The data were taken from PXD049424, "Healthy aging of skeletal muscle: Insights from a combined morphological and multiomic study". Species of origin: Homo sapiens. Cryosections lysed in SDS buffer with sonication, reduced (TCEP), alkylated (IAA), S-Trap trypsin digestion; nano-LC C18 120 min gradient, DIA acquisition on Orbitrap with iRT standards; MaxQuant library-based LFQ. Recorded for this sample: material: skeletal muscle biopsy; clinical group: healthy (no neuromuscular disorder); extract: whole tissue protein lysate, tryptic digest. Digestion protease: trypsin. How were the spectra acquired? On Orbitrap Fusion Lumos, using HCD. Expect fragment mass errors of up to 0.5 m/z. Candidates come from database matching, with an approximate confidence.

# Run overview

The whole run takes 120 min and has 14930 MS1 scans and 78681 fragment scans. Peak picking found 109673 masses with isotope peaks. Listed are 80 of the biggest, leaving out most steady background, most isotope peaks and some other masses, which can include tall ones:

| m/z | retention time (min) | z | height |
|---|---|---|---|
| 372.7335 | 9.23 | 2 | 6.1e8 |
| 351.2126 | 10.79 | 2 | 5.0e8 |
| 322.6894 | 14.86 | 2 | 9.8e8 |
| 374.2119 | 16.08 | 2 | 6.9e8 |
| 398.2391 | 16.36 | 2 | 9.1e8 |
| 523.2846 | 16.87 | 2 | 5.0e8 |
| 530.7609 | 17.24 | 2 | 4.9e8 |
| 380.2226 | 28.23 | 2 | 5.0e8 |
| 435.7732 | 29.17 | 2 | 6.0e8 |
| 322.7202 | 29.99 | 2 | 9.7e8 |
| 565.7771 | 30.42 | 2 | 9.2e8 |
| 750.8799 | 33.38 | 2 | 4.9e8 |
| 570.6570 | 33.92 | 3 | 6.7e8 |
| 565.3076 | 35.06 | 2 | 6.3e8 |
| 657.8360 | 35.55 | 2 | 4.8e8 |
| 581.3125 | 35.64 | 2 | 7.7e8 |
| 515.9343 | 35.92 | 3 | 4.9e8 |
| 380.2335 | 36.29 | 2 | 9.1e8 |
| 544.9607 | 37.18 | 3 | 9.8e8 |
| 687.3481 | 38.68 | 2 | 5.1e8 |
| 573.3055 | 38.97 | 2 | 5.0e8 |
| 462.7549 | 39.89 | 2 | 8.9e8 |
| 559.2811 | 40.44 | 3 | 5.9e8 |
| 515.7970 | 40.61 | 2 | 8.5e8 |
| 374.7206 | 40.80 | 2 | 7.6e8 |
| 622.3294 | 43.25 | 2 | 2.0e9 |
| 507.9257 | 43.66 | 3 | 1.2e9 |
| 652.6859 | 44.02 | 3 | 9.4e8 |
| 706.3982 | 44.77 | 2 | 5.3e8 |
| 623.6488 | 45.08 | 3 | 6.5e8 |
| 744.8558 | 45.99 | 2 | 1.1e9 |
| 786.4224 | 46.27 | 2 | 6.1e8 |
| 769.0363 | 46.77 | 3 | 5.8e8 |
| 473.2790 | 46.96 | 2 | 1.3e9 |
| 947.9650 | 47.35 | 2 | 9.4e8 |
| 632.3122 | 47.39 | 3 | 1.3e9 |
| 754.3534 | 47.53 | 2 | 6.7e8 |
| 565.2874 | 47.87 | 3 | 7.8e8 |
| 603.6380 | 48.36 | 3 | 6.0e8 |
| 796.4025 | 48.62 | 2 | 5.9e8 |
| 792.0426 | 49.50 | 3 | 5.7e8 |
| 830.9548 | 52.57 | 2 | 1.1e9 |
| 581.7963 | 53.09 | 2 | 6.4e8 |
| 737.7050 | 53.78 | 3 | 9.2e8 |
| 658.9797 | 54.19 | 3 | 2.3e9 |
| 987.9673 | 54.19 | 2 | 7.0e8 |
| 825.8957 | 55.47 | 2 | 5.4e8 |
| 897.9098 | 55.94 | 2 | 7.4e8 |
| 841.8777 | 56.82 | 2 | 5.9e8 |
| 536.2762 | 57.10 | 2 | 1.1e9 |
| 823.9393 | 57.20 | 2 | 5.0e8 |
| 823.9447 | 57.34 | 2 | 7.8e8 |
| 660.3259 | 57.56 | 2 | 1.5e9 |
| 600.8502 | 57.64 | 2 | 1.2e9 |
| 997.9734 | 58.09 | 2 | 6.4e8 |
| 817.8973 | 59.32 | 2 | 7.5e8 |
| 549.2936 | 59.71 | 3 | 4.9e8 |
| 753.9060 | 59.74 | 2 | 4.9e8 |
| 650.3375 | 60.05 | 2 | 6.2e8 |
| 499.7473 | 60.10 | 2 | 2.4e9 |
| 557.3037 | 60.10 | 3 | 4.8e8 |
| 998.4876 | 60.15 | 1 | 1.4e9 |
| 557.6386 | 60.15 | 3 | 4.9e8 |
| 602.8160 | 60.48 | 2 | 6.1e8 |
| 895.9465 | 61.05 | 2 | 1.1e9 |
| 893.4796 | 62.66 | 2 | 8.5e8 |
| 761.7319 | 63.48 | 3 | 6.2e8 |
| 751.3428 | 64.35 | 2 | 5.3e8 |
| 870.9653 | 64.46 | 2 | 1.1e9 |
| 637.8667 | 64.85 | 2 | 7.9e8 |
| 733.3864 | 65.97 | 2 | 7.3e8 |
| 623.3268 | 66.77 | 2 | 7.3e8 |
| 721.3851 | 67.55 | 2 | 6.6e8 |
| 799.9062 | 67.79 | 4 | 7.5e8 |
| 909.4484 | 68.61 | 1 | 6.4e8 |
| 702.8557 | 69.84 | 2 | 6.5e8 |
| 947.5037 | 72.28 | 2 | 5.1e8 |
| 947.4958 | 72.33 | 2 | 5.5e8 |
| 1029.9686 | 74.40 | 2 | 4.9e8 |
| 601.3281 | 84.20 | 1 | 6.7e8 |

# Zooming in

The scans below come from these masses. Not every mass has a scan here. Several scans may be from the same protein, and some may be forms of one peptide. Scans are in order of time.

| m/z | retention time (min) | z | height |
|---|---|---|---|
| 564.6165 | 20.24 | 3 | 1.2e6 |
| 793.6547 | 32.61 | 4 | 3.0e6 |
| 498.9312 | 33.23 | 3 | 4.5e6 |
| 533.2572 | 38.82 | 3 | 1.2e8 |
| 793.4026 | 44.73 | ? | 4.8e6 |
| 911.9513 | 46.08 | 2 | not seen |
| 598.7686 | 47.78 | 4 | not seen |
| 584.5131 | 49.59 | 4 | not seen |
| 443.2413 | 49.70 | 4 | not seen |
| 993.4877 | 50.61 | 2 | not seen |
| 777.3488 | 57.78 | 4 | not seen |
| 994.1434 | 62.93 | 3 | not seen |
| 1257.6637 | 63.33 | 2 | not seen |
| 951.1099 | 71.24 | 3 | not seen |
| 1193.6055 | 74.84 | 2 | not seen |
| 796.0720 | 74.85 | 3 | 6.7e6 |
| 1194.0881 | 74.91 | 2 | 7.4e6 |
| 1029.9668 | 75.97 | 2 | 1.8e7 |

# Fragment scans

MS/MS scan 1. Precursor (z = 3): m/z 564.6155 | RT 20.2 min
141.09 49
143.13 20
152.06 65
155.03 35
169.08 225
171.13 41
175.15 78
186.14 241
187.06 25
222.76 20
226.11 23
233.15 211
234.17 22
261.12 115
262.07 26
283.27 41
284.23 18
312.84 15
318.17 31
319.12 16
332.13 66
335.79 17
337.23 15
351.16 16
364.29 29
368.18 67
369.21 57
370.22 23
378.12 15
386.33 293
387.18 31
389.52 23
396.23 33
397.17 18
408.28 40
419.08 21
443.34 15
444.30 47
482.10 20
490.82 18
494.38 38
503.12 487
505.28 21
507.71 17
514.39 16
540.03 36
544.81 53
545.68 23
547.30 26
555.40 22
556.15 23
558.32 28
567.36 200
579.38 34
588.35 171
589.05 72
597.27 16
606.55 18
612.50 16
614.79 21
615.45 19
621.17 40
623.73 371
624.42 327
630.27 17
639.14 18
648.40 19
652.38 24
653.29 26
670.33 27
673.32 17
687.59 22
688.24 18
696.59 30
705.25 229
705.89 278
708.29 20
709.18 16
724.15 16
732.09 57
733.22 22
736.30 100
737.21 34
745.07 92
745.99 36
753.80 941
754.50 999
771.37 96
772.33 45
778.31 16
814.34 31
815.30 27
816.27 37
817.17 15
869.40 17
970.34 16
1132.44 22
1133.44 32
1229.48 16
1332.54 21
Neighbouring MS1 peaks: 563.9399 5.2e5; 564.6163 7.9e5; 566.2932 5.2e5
Sequence: GQPYASTTDTPELRR - 99%
Fragment assignments: b2-NH3 (169.08), y1 (175.15), b2 (186.14), b3 (283.27), y6++ (386.33), y3 (444.30), y8++ (494.38), y13+++ (503.12), y9++ (544.81), y4-H2O (555.40), y10++ (588.35), y11++ (623.73), y5-H2O (652.38), y5 (670.33), b7 or y12++ (705.25), y13-H2O++ (745.07), y13++ (753.80), y6 (771.37), y6 isotope (772.33)

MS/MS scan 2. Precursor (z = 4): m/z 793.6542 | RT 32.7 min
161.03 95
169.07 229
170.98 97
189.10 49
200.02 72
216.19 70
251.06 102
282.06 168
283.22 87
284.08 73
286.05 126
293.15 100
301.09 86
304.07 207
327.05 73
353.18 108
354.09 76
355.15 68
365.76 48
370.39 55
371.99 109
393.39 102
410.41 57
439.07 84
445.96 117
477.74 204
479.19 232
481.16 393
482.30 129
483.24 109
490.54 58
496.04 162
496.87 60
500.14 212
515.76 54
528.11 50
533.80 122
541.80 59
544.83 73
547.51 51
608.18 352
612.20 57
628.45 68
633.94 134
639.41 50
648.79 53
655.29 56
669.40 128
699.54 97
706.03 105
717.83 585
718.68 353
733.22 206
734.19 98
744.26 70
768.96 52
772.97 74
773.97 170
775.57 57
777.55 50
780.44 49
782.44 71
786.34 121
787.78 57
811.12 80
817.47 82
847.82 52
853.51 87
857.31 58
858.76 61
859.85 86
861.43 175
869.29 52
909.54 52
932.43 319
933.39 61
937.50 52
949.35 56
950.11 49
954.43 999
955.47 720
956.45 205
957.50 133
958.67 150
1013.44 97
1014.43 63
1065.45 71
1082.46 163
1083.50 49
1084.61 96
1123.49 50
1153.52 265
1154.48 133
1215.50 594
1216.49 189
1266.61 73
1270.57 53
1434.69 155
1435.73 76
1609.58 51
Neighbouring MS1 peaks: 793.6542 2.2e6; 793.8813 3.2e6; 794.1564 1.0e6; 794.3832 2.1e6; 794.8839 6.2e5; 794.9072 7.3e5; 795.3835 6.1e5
Sequence: TSDYEQSETSKPALAQPALAQPASAKPVER picked at isotope +1 - 70% / TSDYEQSETSKPALAQ[+0.9840]PALAQPASAKPVER - 15%
Fragment assignments, taking the likeliest candidate: a2 (161.03), b2-H2O (170.98), b2 (189.10), b3-H2O or y2-H2O (286.05), y2 (304.07), a4 (439.07), y9++ (477.74), y4 (500.14), y10++ (541.80), y12++ (633.94), y13++ (669.40), y14++ (717.83), y15-H2O++ (772.97), y7 (786.34), b7 (811.12), y16++ (817.47), y8 (857.31), b16-H2O++ (859.85), y18++ (909.54), y9-NH3 (937.50), y9 (954.43), y9 isotope (955.47), y10 (1082.46), y10 isotope (1083.50), y11 (1153.52), y11 isotope (1154.48), y12 (1266.61), y14 (1434.69), y14 isotope (1435.73)

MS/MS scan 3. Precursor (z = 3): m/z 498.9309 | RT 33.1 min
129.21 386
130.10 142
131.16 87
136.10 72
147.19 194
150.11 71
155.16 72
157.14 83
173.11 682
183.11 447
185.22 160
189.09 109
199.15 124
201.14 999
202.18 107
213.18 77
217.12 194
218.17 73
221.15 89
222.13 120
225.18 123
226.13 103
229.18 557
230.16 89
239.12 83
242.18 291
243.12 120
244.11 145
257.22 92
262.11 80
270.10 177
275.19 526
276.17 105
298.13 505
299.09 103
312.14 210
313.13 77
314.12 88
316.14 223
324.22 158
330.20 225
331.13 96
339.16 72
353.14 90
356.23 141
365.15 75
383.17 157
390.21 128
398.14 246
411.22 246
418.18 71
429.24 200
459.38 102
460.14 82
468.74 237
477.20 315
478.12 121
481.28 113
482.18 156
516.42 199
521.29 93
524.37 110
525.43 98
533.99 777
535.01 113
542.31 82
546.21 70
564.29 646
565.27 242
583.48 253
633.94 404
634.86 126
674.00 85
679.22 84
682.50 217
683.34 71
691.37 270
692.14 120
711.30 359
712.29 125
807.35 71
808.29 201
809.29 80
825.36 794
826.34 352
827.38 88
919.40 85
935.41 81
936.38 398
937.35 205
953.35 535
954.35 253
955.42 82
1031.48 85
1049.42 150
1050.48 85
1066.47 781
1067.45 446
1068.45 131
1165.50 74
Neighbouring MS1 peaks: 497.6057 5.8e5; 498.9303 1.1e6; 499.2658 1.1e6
Sequence: LDTVLQNFSSDKK - 99%
Fragment assignments: y1 (147.19), a2 (201.14), b2 (229.18), y4++ (239.12), y2 (275.19), b3-H2O (312.14), b3 (330.20), y6++ or y9+++ (356.23), y3 (390.21), b4-H2O (411.22), b4 (429.24), y4 (477.20), y4 isotope (478.12), y9++ (533.99), b5 (542.31), y5-H2O (546.21), y5 (564.29), y5 isotope (565.27), y10++ (583.48), y11++ (633.94), y12++ (691.37), y6 (711.30), y6 isotope (712.29), y7-H2O (807.35), y7 (825.36), y7 isotope (826.34), y8 (953.35), y8 isotope (954.35), y9 (1066.47), y9 isotope (1067.45), y10 (1165.50)

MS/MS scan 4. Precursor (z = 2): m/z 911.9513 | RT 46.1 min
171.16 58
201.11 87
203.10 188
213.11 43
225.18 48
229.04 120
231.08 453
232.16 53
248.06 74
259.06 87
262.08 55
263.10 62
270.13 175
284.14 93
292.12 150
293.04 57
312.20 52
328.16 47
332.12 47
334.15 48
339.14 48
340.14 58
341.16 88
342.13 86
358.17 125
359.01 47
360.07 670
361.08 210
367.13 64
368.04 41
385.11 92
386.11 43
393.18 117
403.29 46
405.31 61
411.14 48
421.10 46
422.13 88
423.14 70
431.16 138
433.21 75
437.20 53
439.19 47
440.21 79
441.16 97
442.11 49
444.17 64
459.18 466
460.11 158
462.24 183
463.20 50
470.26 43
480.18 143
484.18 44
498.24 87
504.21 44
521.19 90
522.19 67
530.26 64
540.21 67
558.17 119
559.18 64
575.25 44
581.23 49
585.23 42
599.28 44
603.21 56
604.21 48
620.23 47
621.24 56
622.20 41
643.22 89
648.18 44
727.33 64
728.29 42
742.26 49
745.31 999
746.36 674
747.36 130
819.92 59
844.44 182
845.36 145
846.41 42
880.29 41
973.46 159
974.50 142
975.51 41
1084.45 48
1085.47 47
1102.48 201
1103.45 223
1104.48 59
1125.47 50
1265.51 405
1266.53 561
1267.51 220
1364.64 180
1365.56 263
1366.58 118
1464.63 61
Sequence: TEEVVYEEVPGETITK - 99%
Fragment assignments: a2 (203.10), b2-H2O (213.11), b2 (231.08), y2 (248.06), a3 (332.12), b3 (360.07), a4 (431.16), b4-H2O (441.16), y4-H2O (444.17), b4 (459.18), b4 isotope (460.11), y4 (462.24), y4 isotope (463.20), a5 (530.26), b5-H2O (540.21), b5 (558.17), y6 (648.18), y7-H2O (727.33), y7 (745.31), y8 (844.44), y9 (973.46), y10-H2O (1084.45), y10 (1102.48), y11 (1265.51), y12 (1364.64)

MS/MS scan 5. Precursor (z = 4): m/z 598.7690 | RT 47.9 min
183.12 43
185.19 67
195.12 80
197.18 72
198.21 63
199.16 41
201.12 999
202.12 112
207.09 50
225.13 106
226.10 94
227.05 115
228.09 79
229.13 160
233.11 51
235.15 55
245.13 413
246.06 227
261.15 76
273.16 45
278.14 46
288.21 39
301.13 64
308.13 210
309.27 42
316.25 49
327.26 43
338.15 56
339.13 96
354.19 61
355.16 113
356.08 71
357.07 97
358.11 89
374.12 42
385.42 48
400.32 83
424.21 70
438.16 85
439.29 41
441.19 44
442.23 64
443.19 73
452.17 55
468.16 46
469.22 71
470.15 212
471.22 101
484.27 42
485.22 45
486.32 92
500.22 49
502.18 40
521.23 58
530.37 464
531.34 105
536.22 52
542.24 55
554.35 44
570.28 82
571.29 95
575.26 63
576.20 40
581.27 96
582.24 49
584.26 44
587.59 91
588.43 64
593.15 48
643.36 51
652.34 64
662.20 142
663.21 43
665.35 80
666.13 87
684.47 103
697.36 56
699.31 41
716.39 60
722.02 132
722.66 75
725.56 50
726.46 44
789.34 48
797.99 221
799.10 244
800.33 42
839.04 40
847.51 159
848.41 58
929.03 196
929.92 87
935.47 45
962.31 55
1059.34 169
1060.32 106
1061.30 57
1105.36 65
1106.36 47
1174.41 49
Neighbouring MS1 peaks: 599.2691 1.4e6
Sequence: DILGHYVGSFEDPYHSHC[+57.0215]MK - 99%
Fragment assignments: a2 (201.12), b2 (229.13), y2 (278.14), y3 (438.16), y8++ (530.37), b5 (536.22), y4 (575.26), y9++ (587.59), y5 (662.20), y5 isotope (663.21), y16+++ (665.35), y17+++ (684.47), b6 (699.31), y18+++ (722.02), y13++ (797.99), y6 (799.10), y14++ (847.51), y15++ (929.03), y7 (962.31), y8 (1059.34), y8 isotope (1060.32), y9 (1174.41)

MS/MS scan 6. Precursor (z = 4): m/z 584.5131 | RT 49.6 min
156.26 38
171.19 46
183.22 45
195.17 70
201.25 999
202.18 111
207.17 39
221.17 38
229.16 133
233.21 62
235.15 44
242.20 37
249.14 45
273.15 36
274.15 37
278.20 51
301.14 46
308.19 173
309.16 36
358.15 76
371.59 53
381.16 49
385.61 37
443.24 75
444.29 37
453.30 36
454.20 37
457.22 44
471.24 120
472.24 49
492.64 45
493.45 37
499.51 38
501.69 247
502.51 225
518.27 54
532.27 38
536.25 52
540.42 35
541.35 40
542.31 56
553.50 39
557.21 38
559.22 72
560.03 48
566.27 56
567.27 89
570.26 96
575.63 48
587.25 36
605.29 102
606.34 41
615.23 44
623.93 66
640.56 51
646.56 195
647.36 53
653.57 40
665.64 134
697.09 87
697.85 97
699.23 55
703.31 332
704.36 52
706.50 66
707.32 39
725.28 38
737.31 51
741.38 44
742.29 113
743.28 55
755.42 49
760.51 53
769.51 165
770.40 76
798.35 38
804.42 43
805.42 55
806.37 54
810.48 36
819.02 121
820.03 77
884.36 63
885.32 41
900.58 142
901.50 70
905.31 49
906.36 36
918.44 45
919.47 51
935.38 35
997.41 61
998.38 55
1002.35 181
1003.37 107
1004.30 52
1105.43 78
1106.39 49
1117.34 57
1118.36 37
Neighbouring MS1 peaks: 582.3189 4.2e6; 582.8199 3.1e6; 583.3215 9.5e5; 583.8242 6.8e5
Compared with scan 5, this peptide measures about 57.02 Da lighter. The peaks in common include scan 5's b2 and y2. Moved by the same mass, divided by the ion's charge: scan 5's y5 to 605.29, y6 to 742.29, y7 to 905.31, y8 to 1002.35, y8++ to 501.69.
Sequence: DILGHYVGSFEDPYHSHCMK - 99%
Fragment assignments: a2 (201.25), b2 (229.16), y2 (278.20), y8++ (501.69), y5 (605.29), y5 isotope (606.34), y16+++ or b17-H2O+++ (646.56), y17+++ (665.64), y11++ or y18-H2O+++ (697.09), y18+++ (703.31), y6 (742.29), y6 isotope (743.28), y13++ (769.51), b7 (798.35), y14++ (819.02), y15++ or b16-H2O++ (900.58), y7 (905.31), y7 isotope (906.36), y8 (1002.35), y8 isotope (1003.37)

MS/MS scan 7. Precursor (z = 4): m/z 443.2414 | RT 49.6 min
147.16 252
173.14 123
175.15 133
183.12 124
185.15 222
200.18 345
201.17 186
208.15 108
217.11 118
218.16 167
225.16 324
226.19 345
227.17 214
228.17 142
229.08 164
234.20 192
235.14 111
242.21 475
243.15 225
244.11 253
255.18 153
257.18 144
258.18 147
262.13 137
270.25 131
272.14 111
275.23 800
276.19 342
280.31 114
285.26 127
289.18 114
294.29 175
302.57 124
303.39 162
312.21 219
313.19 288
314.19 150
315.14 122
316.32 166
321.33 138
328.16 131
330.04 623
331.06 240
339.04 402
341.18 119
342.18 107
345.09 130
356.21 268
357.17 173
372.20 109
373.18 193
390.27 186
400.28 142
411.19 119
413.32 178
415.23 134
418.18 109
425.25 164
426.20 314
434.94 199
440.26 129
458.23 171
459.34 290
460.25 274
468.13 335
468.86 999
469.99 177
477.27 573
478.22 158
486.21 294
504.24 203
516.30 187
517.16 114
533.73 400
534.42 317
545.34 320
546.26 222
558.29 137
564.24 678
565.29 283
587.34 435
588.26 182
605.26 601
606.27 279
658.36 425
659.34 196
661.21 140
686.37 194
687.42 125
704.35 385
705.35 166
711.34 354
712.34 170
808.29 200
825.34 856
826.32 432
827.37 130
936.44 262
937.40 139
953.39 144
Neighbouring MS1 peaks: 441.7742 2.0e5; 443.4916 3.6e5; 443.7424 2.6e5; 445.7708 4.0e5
Relative to scan 3, this peptide measures about 275.17 Da heavier. The peaks in common include scan 3's y2, y3, y4, y5, y6, y7, y8 and y9++. Moved by the same mass: that scan's b2 to 504.24 (b4 here), b3 to 605.26 (b5 here), b4 to 704.35 (b6 here).
Sequence: FKLDTVLQNFSSDKK - 99%
Fragment assignments: y1 (147.16), y2-H2O (257.18), y2-NH3 or b2-H2O (258.18), y2 (275.23), b3-NH3 or y3-H2O (372.20), y3-NH3 (373.18), y3 (390.27), y7++ (413.32), y4 (477.27), y4 isotope (478.22), b4-H2O (486.21), b4 (504.24), y9++ (533.73), y5 (564.24), y5 isotope (565.29), b5 (605.26), b5 isotope (606.27), b6-H2O (686.37), b6 (704.35), b6 isotope (705.35), y6 (711.34), y6 isotope (712.34), y7 (825.34), y7 isotope (826.32), y8 (953.39)

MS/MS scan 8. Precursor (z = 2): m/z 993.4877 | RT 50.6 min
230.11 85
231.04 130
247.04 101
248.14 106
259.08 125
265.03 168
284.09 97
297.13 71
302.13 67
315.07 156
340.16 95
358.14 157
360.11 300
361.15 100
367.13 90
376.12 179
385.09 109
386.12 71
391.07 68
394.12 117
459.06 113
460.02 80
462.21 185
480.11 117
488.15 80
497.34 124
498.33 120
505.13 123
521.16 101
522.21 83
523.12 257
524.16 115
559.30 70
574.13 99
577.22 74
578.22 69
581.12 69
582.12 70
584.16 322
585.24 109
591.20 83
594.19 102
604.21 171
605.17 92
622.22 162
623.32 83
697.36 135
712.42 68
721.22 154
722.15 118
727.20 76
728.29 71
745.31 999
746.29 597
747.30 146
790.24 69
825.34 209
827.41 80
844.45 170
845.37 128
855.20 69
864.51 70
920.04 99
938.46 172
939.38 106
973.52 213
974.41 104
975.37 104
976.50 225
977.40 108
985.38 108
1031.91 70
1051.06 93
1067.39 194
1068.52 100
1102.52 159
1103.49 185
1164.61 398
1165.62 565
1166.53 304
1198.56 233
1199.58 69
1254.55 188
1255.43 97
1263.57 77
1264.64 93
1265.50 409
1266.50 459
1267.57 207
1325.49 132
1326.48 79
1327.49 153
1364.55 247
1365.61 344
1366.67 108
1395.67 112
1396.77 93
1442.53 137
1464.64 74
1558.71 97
Against scan 4, the neutral mass is about 163.07 Da heavier. Shared peaks include scan 4's y2, y4, y7, y8, y9, y10, y11 and y12. Moved by the same mass: that scan's b2 to 394.12 (b3 here), b3 to 523.12 (b4 here), b4 to 622.22 (b5 here), b5 to 721.22 (b6 here).
Sequence: YTEEVVYEEVPGETITK - 99%
Fragment assignments: y2-H2O (230.11), y2-NH3 (231.04), b2-H2O (247.04), y2 (248.14), b2 (265.03), y3 (361.15), b3-H2O (376.12), b3 (394.12), y4 (462.21), b4-H2O (505.13), b4 (523.12), b4 isotope (524.16), y5 (591.20), a5 (594.19), b5-H2O (604.21), b5 (622.22), b5 isotope (623.32), b6 (721.22), y7-H2O (727.20), y7 (745.31), y7 isotope (746.29), y8-NH3 (827.41), y8 (844.45), y9 (973.52), y9 isotope (974.41), y10 (1102.52), y11 (1265.50), y12 (1364.55), b12 (1395.67), b12 isotope (1396.77)

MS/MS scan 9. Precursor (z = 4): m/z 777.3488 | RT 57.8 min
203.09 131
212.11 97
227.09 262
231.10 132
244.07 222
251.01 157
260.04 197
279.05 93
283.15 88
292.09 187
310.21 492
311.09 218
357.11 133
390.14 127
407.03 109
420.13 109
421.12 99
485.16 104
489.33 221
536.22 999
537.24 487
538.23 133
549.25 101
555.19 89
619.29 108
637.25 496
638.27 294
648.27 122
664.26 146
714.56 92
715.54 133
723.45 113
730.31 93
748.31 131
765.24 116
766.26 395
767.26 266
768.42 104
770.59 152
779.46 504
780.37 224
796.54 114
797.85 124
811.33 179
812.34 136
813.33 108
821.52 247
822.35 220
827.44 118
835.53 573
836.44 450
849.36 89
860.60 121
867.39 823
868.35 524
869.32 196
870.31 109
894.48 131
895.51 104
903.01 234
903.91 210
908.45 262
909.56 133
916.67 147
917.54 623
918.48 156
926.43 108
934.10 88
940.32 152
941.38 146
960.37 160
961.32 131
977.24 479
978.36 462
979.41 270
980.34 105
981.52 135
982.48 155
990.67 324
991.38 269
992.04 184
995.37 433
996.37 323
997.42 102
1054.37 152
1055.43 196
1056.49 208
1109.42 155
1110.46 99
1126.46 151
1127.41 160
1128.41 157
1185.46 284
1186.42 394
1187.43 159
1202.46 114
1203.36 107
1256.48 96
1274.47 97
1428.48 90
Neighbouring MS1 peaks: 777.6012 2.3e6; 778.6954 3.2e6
Sequence: KYQEDFEN[+0.9840]MKDQIYFMQTETPEYK - 45% / KYQEDFENMKDQ[+0.9840]IYFMQTETPEYK - 45%
Fragment assignments, taking the likeliest candidate: b2 (292.09), y2 (310.21), b3 (420.13), y4 (536.22), b4 (549.25), y5-H2O (619.29), y5 (637.25), b5 (664.26), y6-H2O (748.31), y6 (766.26), b12++ (779.46), b6 (811.33), b13++ (835.53), y7-H2O (849.36), y7 (867.39), y7 isotope (868.35), b14-H2O++ (908.45), b14++ (917.54), b7 (940.32), b15++ (990.67), y8 (995.37), y8 isotope (996.37), b8 (1055.43), b16++ (1056.49), y9-NH3 (1109.42), y9-NH3 isotope (1110.46), y9 (1126.46), b9 (1186.42), b9 isotope (1187.43), y10-NH3 (1256.48)

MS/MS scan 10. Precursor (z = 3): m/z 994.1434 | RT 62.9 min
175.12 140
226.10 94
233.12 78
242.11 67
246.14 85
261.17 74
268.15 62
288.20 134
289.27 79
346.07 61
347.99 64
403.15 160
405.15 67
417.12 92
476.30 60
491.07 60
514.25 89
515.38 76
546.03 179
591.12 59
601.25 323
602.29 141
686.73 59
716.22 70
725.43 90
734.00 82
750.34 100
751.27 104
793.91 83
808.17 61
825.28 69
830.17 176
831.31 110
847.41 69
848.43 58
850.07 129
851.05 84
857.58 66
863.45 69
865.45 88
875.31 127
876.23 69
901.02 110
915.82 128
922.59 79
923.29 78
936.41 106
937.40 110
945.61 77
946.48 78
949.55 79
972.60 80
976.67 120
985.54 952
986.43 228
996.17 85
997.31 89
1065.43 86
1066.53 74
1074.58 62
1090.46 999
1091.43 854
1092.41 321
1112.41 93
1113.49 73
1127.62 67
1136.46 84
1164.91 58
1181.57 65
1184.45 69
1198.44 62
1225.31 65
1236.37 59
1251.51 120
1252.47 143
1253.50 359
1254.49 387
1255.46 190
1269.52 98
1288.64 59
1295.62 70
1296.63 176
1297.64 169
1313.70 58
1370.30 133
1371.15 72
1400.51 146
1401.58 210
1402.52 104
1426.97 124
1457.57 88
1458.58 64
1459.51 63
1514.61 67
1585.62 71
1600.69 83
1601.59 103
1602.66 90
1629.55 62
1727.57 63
Sequence: KLYTEDWEADKSLFYPYN[+0.9840]DSPELR - 55% / KLYTEDWEADKSLFYPYNDSPELR picked at isotope +1 - 30%
Fragment assignments, taking the likeliest candidate: y1 (175.12), b2 (242.11), y2 (288.20), b3 (405.15), y3 (417.12), y4 (514.25), y5 (601.25), y5 isotope (602.29), y6 (716.22), b12++ (734.00), b6 (750.34), y7 (831.31), y14++ (865.45), b7 (936.41), y16-H2O++ (949.55), b8 (1065.43), y9 (1091.43), y9 isotope (1092.41), b9 (1136.46), b19-H2O++ (1181.57), b10 (1251.51), y10 (1254.49), y10 isotope (1255.46), y21++ (1288.64), y22++ (1370.30), y11 (1401.58), y11 isotope (1402.52), y23++ (1426.97), y12 (1514.61), y13 (1601.59), y13 isotope (1602.66)

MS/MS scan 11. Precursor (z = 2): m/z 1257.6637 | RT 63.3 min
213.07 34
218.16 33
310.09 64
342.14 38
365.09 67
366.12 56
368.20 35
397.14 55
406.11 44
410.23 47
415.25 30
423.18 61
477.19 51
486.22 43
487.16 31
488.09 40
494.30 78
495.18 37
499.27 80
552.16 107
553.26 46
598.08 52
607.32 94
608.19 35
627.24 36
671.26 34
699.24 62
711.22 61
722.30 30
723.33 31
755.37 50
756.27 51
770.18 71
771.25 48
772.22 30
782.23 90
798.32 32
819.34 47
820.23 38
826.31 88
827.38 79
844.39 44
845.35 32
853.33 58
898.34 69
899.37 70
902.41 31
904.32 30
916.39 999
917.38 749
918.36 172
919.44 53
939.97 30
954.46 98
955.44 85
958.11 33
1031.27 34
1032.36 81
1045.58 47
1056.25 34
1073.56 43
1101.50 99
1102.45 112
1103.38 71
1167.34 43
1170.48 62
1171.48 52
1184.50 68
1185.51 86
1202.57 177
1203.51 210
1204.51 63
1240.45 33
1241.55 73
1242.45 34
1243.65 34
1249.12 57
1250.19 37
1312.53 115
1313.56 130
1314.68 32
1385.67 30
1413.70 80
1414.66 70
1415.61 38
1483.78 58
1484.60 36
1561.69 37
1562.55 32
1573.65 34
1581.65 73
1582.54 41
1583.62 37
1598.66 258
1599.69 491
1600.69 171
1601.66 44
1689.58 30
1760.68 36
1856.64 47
Sequence: KGLAEQQAQFTPLADPPDIEFAK - 90%
Fragment assignments: y2 (218.16), a4 (342.14), y3 (365.09), y4-NH3 (477.19), y4 (494.30), b5 (499.27), y5 (607.32), y5 isotope (608.19), b6 (627.24), y6 (722.30), b7 (755.37), a8 (798.32), y7 (819.34), b8 (826.31), y8-H2O (898.34), y8-NH3 (899.37), y8 (916.39), y8 isotope (917.38), b9 (954.46), a10 (1073.56), b10 (1101.50), y10 (1102.45), y10 isotope (1103.38), b11-NH3 (1185.51), b11 (1202.57), y12 (1312.53), y13 (1413.70), y13 isotope (1414.66), b14 (1483.78), b14 isotope (1484.60), b15-NH3 (1581.65), b15-NH3 isotope (1582.54), b15 (1598.66)

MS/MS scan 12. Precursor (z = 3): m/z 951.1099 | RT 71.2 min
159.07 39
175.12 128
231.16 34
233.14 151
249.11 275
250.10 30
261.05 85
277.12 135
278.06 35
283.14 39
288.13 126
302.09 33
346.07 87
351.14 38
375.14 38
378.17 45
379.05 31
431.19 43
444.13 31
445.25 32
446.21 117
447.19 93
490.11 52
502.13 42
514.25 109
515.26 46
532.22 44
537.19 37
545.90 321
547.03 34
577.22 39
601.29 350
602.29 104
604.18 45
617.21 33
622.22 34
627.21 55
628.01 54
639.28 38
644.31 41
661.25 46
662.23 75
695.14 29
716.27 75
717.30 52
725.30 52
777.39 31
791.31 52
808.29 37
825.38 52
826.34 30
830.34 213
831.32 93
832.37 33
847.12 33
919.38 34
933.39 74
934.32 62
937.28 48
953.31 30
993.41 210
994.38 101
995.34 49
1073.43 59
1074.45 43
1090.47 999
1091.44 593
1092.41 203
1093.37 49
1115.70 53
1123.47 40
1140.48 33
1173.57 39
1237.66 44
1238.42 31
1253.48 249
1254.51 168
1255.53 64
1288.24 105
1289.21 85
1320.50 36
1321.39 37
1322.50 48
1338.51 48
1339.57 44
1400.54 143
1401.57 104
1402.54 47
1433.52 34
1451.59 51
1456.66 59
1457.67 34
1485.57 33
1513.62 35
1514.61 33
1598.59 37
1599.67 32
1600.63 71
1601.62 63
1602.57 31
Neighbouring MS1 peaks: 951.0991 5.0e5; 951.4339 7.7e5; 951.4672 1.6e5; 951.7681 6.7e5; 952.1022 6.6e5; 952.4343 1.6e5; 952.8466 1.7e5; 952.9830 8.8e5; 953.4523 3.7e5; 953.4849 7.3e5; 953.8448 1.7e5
Sequence: LYTEDWEADKSLFYPYNDSPELR - 99%
Fragment assignments: Imm-W (159.07), y1 (175.12), a2 (249.11), b2 (277.12), y2 (288.13), b3 (378.17), y4 (514.25), y4 isotope (515.26), y9++ (545.90), y5 (601.29), y5 isotope (602.29), b5-H2O (604.18), b5 (622.22), y10++ (627.21), y6 (716.27), b6 (808.29), y7 (830.34), y7 isotope (831.32), b7-H2O (919.38), b7 (937.28), y8 (993.41), y8 isotope (994.38), y9-NH3 (1073.43), y9-NH3 isotope (1074.45), y9 (1090.47), y9 isotope (1091.44), y18++ (1115.70), b9 (1123.47), y20++ (1237.66), y10 (1253.48), y10 isotope (1254.51), y21++ (1288.24), b11-H2O (1320.50), b11 (1338.51), b11 isotope (1339.57), y11 (1400.54), y11 isotope (1401.57), b12 (1451.59), y12 (1513.62), y12 isotope (1514.61), y13 (1600.63), y13 isotope (1601.62)

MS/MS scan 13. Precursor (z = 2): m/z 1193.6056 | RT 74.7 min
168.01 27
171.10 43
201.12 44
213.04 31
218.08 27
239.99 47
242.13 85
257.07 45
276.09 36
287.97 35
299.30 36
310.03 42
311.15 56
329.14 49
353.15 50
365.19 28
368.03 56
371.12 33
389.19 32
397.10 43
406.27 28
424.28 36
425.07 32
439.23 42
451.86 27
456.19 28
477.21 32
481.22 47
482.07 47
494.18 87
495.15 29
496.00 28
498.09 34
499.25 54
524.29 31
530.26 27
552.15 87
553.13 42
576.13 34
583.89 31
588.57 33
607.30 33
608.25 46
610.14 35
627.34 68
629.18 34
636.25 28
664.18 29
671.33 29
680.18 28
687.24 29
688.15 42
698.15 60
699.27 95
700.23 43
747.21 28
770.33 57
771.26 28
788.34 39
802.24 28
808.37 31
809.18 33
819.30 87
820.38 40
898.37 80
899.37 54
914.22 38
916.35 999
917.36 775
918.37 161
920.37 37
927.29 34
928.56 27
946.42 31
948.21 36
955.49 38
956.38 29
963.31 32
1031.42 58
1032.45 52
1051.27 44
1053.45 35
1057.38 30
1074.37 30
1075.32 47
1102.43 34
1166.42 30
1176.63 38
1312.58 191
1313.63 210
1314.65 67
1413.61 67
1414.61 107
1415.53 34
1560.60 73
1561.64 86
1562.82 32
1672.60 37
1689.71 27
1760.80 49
Relative to scan 11, this peptide measures about 128.12 Da lighter. The peaks in common include that scan's y3, y4, y5, y7, y8, y10, y12 and y13. Moved by the same mass: scan 11's b5 to 371.12 (b4 here), b6 to 499.25 (b5 here), b7 to 627.34 (b6 here), b11 to 1074.37 (b10 here).
Sequence: GLAEQQAQFTPLADPPDIEFAK - 99%
Fragment assignments: b2 (171.10), y2-NH3 (201.12), y2 (218.08), b3 (242.13), b4-H2O (353.15), y3 (365.19), b4 (371.12), y4-NH3 (477.21), b5-H2O (481.22), b5-NH3 (482.07), y4 (494.18), y4 isotope (495.15), b5 (499.25), y5 (607.30), y11++ (608.25), b6-NH3 (610.14), b6 (627.34), b7-H2O (680.18), b8-H2O (808.37), y7 (819.30), y7 isotope (820.38), y8-H2O (898.37), y8 (916.35), b9-H2O (955.49), y9 (1031.42), b10-NH3 (1057.38), b10 (1074.37), y10 (1102.43), y12 (1312.58), y13 (1413.61)

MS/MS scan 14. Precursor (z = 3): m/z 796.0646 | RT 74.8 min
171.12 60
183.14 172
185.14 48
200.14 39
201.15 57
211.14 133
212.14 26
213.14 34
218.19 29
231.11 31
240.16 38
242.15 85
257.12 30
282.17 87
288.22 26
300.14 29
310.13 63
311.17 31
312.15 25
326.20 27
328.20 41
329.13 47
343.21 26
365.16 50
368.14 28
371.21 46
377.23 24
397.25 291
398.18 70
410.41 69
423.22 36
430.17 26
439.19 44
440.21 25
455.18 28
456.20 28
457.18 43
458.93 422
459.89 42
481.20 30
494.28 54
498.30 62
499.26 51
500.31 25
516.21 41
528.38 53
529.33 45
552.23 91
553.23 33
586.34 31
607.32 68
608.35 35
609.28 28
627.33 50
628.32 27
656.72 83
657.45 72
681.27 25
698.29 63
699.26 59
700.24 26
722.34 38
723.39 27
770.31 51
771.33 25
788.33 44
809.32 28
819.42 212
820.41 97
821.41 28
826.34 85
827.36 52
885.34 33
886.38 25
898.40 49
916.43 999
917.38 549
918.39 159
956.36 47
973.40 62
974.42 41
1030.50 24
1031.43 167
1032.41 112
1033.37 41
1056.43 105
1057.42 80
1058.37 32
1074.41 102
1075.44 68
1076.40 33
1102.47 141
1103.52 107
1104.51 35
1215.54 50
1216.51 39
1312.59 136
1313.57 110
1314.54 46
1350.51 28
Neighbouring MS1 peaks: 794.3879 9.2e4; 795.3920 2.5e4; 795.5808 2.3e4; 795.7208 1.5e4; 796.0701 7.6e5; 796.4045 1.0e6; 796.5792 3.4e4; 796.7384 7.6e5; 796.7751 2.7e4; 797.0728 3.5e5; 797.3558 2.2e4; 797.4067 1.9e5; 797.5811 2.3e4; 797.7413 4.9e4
The same neutral mass as scan 13, at another charge and at about the same time. Shared peaks include scan 13's y3, y4, y5, y7, y8, y9, y10 and y12.
Sequence: GLAEQQAQFTPLADPPDIEFAK - 90%
Fragment assignments: b2 (171.12), y3++ (183.14), y2 (218.19), b3 (242.15), y3 (365.16), b4 (371.21), y8++ (458.93), b5-H2O (481.20), y4 (494.28), y10++ (552.23), y5 (607.32), b6 (627.33), b6 isotope (628.32), y12++ (656.72), b7-NH3 (681.27), b7 (698.29), y6 (722.34), b8-NH3 (809.32), y7 (819.42), y7 isotope (820.41), b8 (826.34), b8 isotope (827.36), y8-H2O (898.40), y8 (916.43), y8 isotope (917.38), b9-NH3 (956.36), b9 (973.40), b9 isotope (974.42), y9 (1031.43), y9 isotope (1032.41), b10-H2O (1056.43), b10 (1074.41), b10 isotope (1075.44), y10 (1102.47), y10 isotope (1103.52), y11 (1215.54), y11 isotope (1216.51), y12 (1312.59), y12 isotope (1313.57)

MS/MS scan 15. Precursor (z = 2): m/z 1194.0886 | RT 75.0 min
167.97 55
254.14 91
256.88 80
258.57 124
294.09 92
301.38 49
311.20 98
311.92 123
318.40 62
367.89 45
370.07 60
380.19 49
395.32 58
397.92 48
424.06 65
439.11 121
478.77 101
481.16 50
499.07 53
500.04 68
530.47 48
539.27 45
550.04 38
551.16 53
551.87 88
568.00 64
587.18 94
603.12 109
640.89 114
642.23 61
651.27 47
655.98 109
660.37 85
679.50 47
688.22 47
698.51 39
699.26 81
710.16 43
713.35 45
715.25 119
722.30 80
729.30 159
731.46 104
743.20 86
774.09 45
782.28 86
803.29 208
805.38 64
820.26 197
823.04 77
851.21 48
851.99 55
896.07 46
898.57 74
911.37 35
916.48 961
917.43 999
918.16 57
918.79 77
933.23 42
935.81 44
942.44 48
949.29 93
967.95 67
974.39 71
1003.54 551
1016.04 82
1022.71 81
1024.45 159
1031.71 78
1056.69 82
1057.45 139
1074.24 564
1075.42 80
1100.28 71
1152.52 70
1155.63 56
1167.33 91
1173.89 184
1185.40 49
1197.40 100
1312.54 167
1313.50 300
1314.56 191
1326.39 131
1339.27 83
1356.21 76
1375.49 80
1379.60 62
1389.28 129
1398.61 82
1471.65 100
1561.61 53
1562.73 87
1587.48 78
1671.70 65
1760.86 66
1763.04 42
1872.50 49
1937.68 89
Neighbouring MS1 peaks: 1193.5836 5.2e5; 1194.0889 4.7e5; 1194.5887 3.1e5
Sequence: GLAEQQ[+0.9840]AQFTPLADPPDIEFAK - 15% / GLAEQQAQ[+0.9840]FTPLADPPDIEFAK - 15%
Fragment assignments, taking the likeliest candidate: b5-H2O (481.16), b5 (499.07), b7 (699.26), y6 (722.30), y8-H2O (898.57), y8 (916.48), b9 (974.39), y9 (1031.71), b10-H2O (1057.45), b11-NH3 (1155.63), y12 (1312.54), b14 (1471.65), y15-NH3 (1671.70)

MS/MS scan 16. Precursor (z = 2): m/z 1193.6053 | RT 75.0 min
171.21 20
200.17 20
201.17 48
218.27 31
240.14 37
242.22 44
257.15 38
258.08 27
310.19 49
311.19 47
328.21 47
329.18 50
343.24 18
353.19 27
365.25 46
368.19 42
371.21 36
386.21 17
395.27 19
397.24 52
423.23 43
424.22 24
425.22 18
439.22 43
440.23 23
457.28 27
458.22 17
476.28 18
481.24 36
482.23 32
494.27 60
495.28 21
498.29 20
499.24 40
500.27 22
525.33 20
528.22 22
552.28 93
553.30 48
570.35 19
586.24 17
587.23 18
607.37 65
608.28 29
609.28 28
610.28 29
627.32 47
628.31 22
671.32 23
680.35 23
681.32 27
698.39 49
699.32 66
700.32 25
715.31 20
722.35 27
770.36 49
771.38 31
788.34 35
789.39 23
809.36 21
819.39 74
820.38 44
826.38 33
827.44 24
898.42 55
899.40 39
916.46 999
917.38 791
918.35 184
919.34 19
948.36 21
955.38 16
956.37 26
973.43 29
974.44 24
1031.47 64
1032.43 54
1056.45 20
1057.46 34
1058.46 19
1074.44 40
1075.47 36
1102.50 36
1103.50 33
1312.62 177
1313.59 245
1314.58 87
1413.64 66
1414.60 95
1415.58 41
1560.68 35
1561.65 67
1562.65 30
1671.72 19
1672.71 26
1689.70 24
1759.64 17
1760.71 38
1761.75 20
Same precursor as scan 13 and at about the same time. The peaks in common include that scan's y4, y5, y7, y8, y9, y10, y12 and y13.
Sequence: GLAEQQAQFTPLADPPDIEFAK - 99%
Fragment assignments: y2-H2O (200.17), y2-NH3 (201.17), y2 (218.27), b3 (242.22), b4-H2O (353.19), y3 (365.25), b4 (371.21), b5-H2O (481.24), y4 (494.27), y4 isotope (495.28), b5 (499.24), y5 (607.37), b6-NH3 (610.28), b6 (627.32), b6 isotope (628.31), b7-H2O (680.35), b7-NH3 (681.32), b7 (698.39), y6 (722.35), b8-NH3 (809.36), y7 (819.39), y7 isotope (820.38), b8 (826.38), y8-H2O (898.42), y8 (916.46), b9-NH3 (956.37), b9 (973.43), y9 (1031.47), b10-H2O (1056.45), b10-NH3 (1057.46), b10-NH3 isotope (1058.46), b10 (1074.44), y10 (1102.50), y12 (1312.62), y13 (1413.64), y14 (1560.68)

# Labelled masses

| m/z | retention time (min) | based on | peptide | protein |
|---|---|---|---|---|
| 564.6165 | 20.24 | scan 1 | GQPYASTTDTPELRR | NEB |
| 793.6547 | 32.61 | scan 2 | TSDYEQSETSKPALAQPALAQPASAKPVER picked at isotope +1 (uncertain) | NEB |
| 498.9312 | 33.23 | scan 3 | LDTVLQNFSSDKK | NEB |
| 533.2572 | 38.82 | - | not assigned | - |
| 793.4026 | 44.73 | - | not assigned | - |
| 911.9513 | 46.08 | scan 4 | TEEVVYEEVPGETITK | NEB |
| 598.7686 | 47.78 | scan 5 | DILGHYVGSFEDPYHSHC[+57.0215]MK | NEB |
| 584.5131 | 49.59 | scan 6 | DILGHYVGSFEDPYHSHCMK | NEB |
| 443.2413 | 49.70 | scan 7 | FKLDTVLQNFSSDKK | NEB |
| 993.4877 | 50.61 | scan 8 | YTEEVVYEEVPGETITK | NEB |
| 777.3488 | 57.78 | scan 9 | KYQEDFEN[+0.9840]MKDQIYFMQTETPEYK (site uncertain) | NEB |
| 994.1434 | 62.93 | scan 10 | KLYTEDWEADKSLFYPYN[+0.9840]DSPELR (uncertain) | NEB, if the peptide is right |
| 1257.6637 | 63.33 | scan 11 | KGLAEQQAQFTPLADPPDIEFAK | NEB |
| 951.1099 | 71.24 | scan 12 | LYTEDWEADKSLFYPYNDSPELR | NEB |
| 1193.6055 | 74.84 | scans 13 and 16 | GLAEQQAQFTPLADPPDIEFAK | NEB |
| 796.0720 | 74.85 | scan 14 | GLAEQQAQFTPLADPPDIEFAK | NEB |
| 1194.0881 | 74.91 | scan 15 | GLAEQQ[+0.9840]AQFTPLADPPDIEFAK (only a guess) | NEB, if the peptide is right |
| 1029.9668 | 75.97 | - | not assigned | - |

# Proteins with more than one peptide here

- Scans 1, 2, 3, 4, 5, 6, 7, 8, 9, 11, 12, 13, 14 and 16: 11 peptides of Nebulin (NEB, P20929). These scans cover residues 14-30, 39-68, 110-124, 206-228, 244-266, 311-334, 407-421 and 429-448 of its 8525 residues. Scans 10 and 15 may belong here too.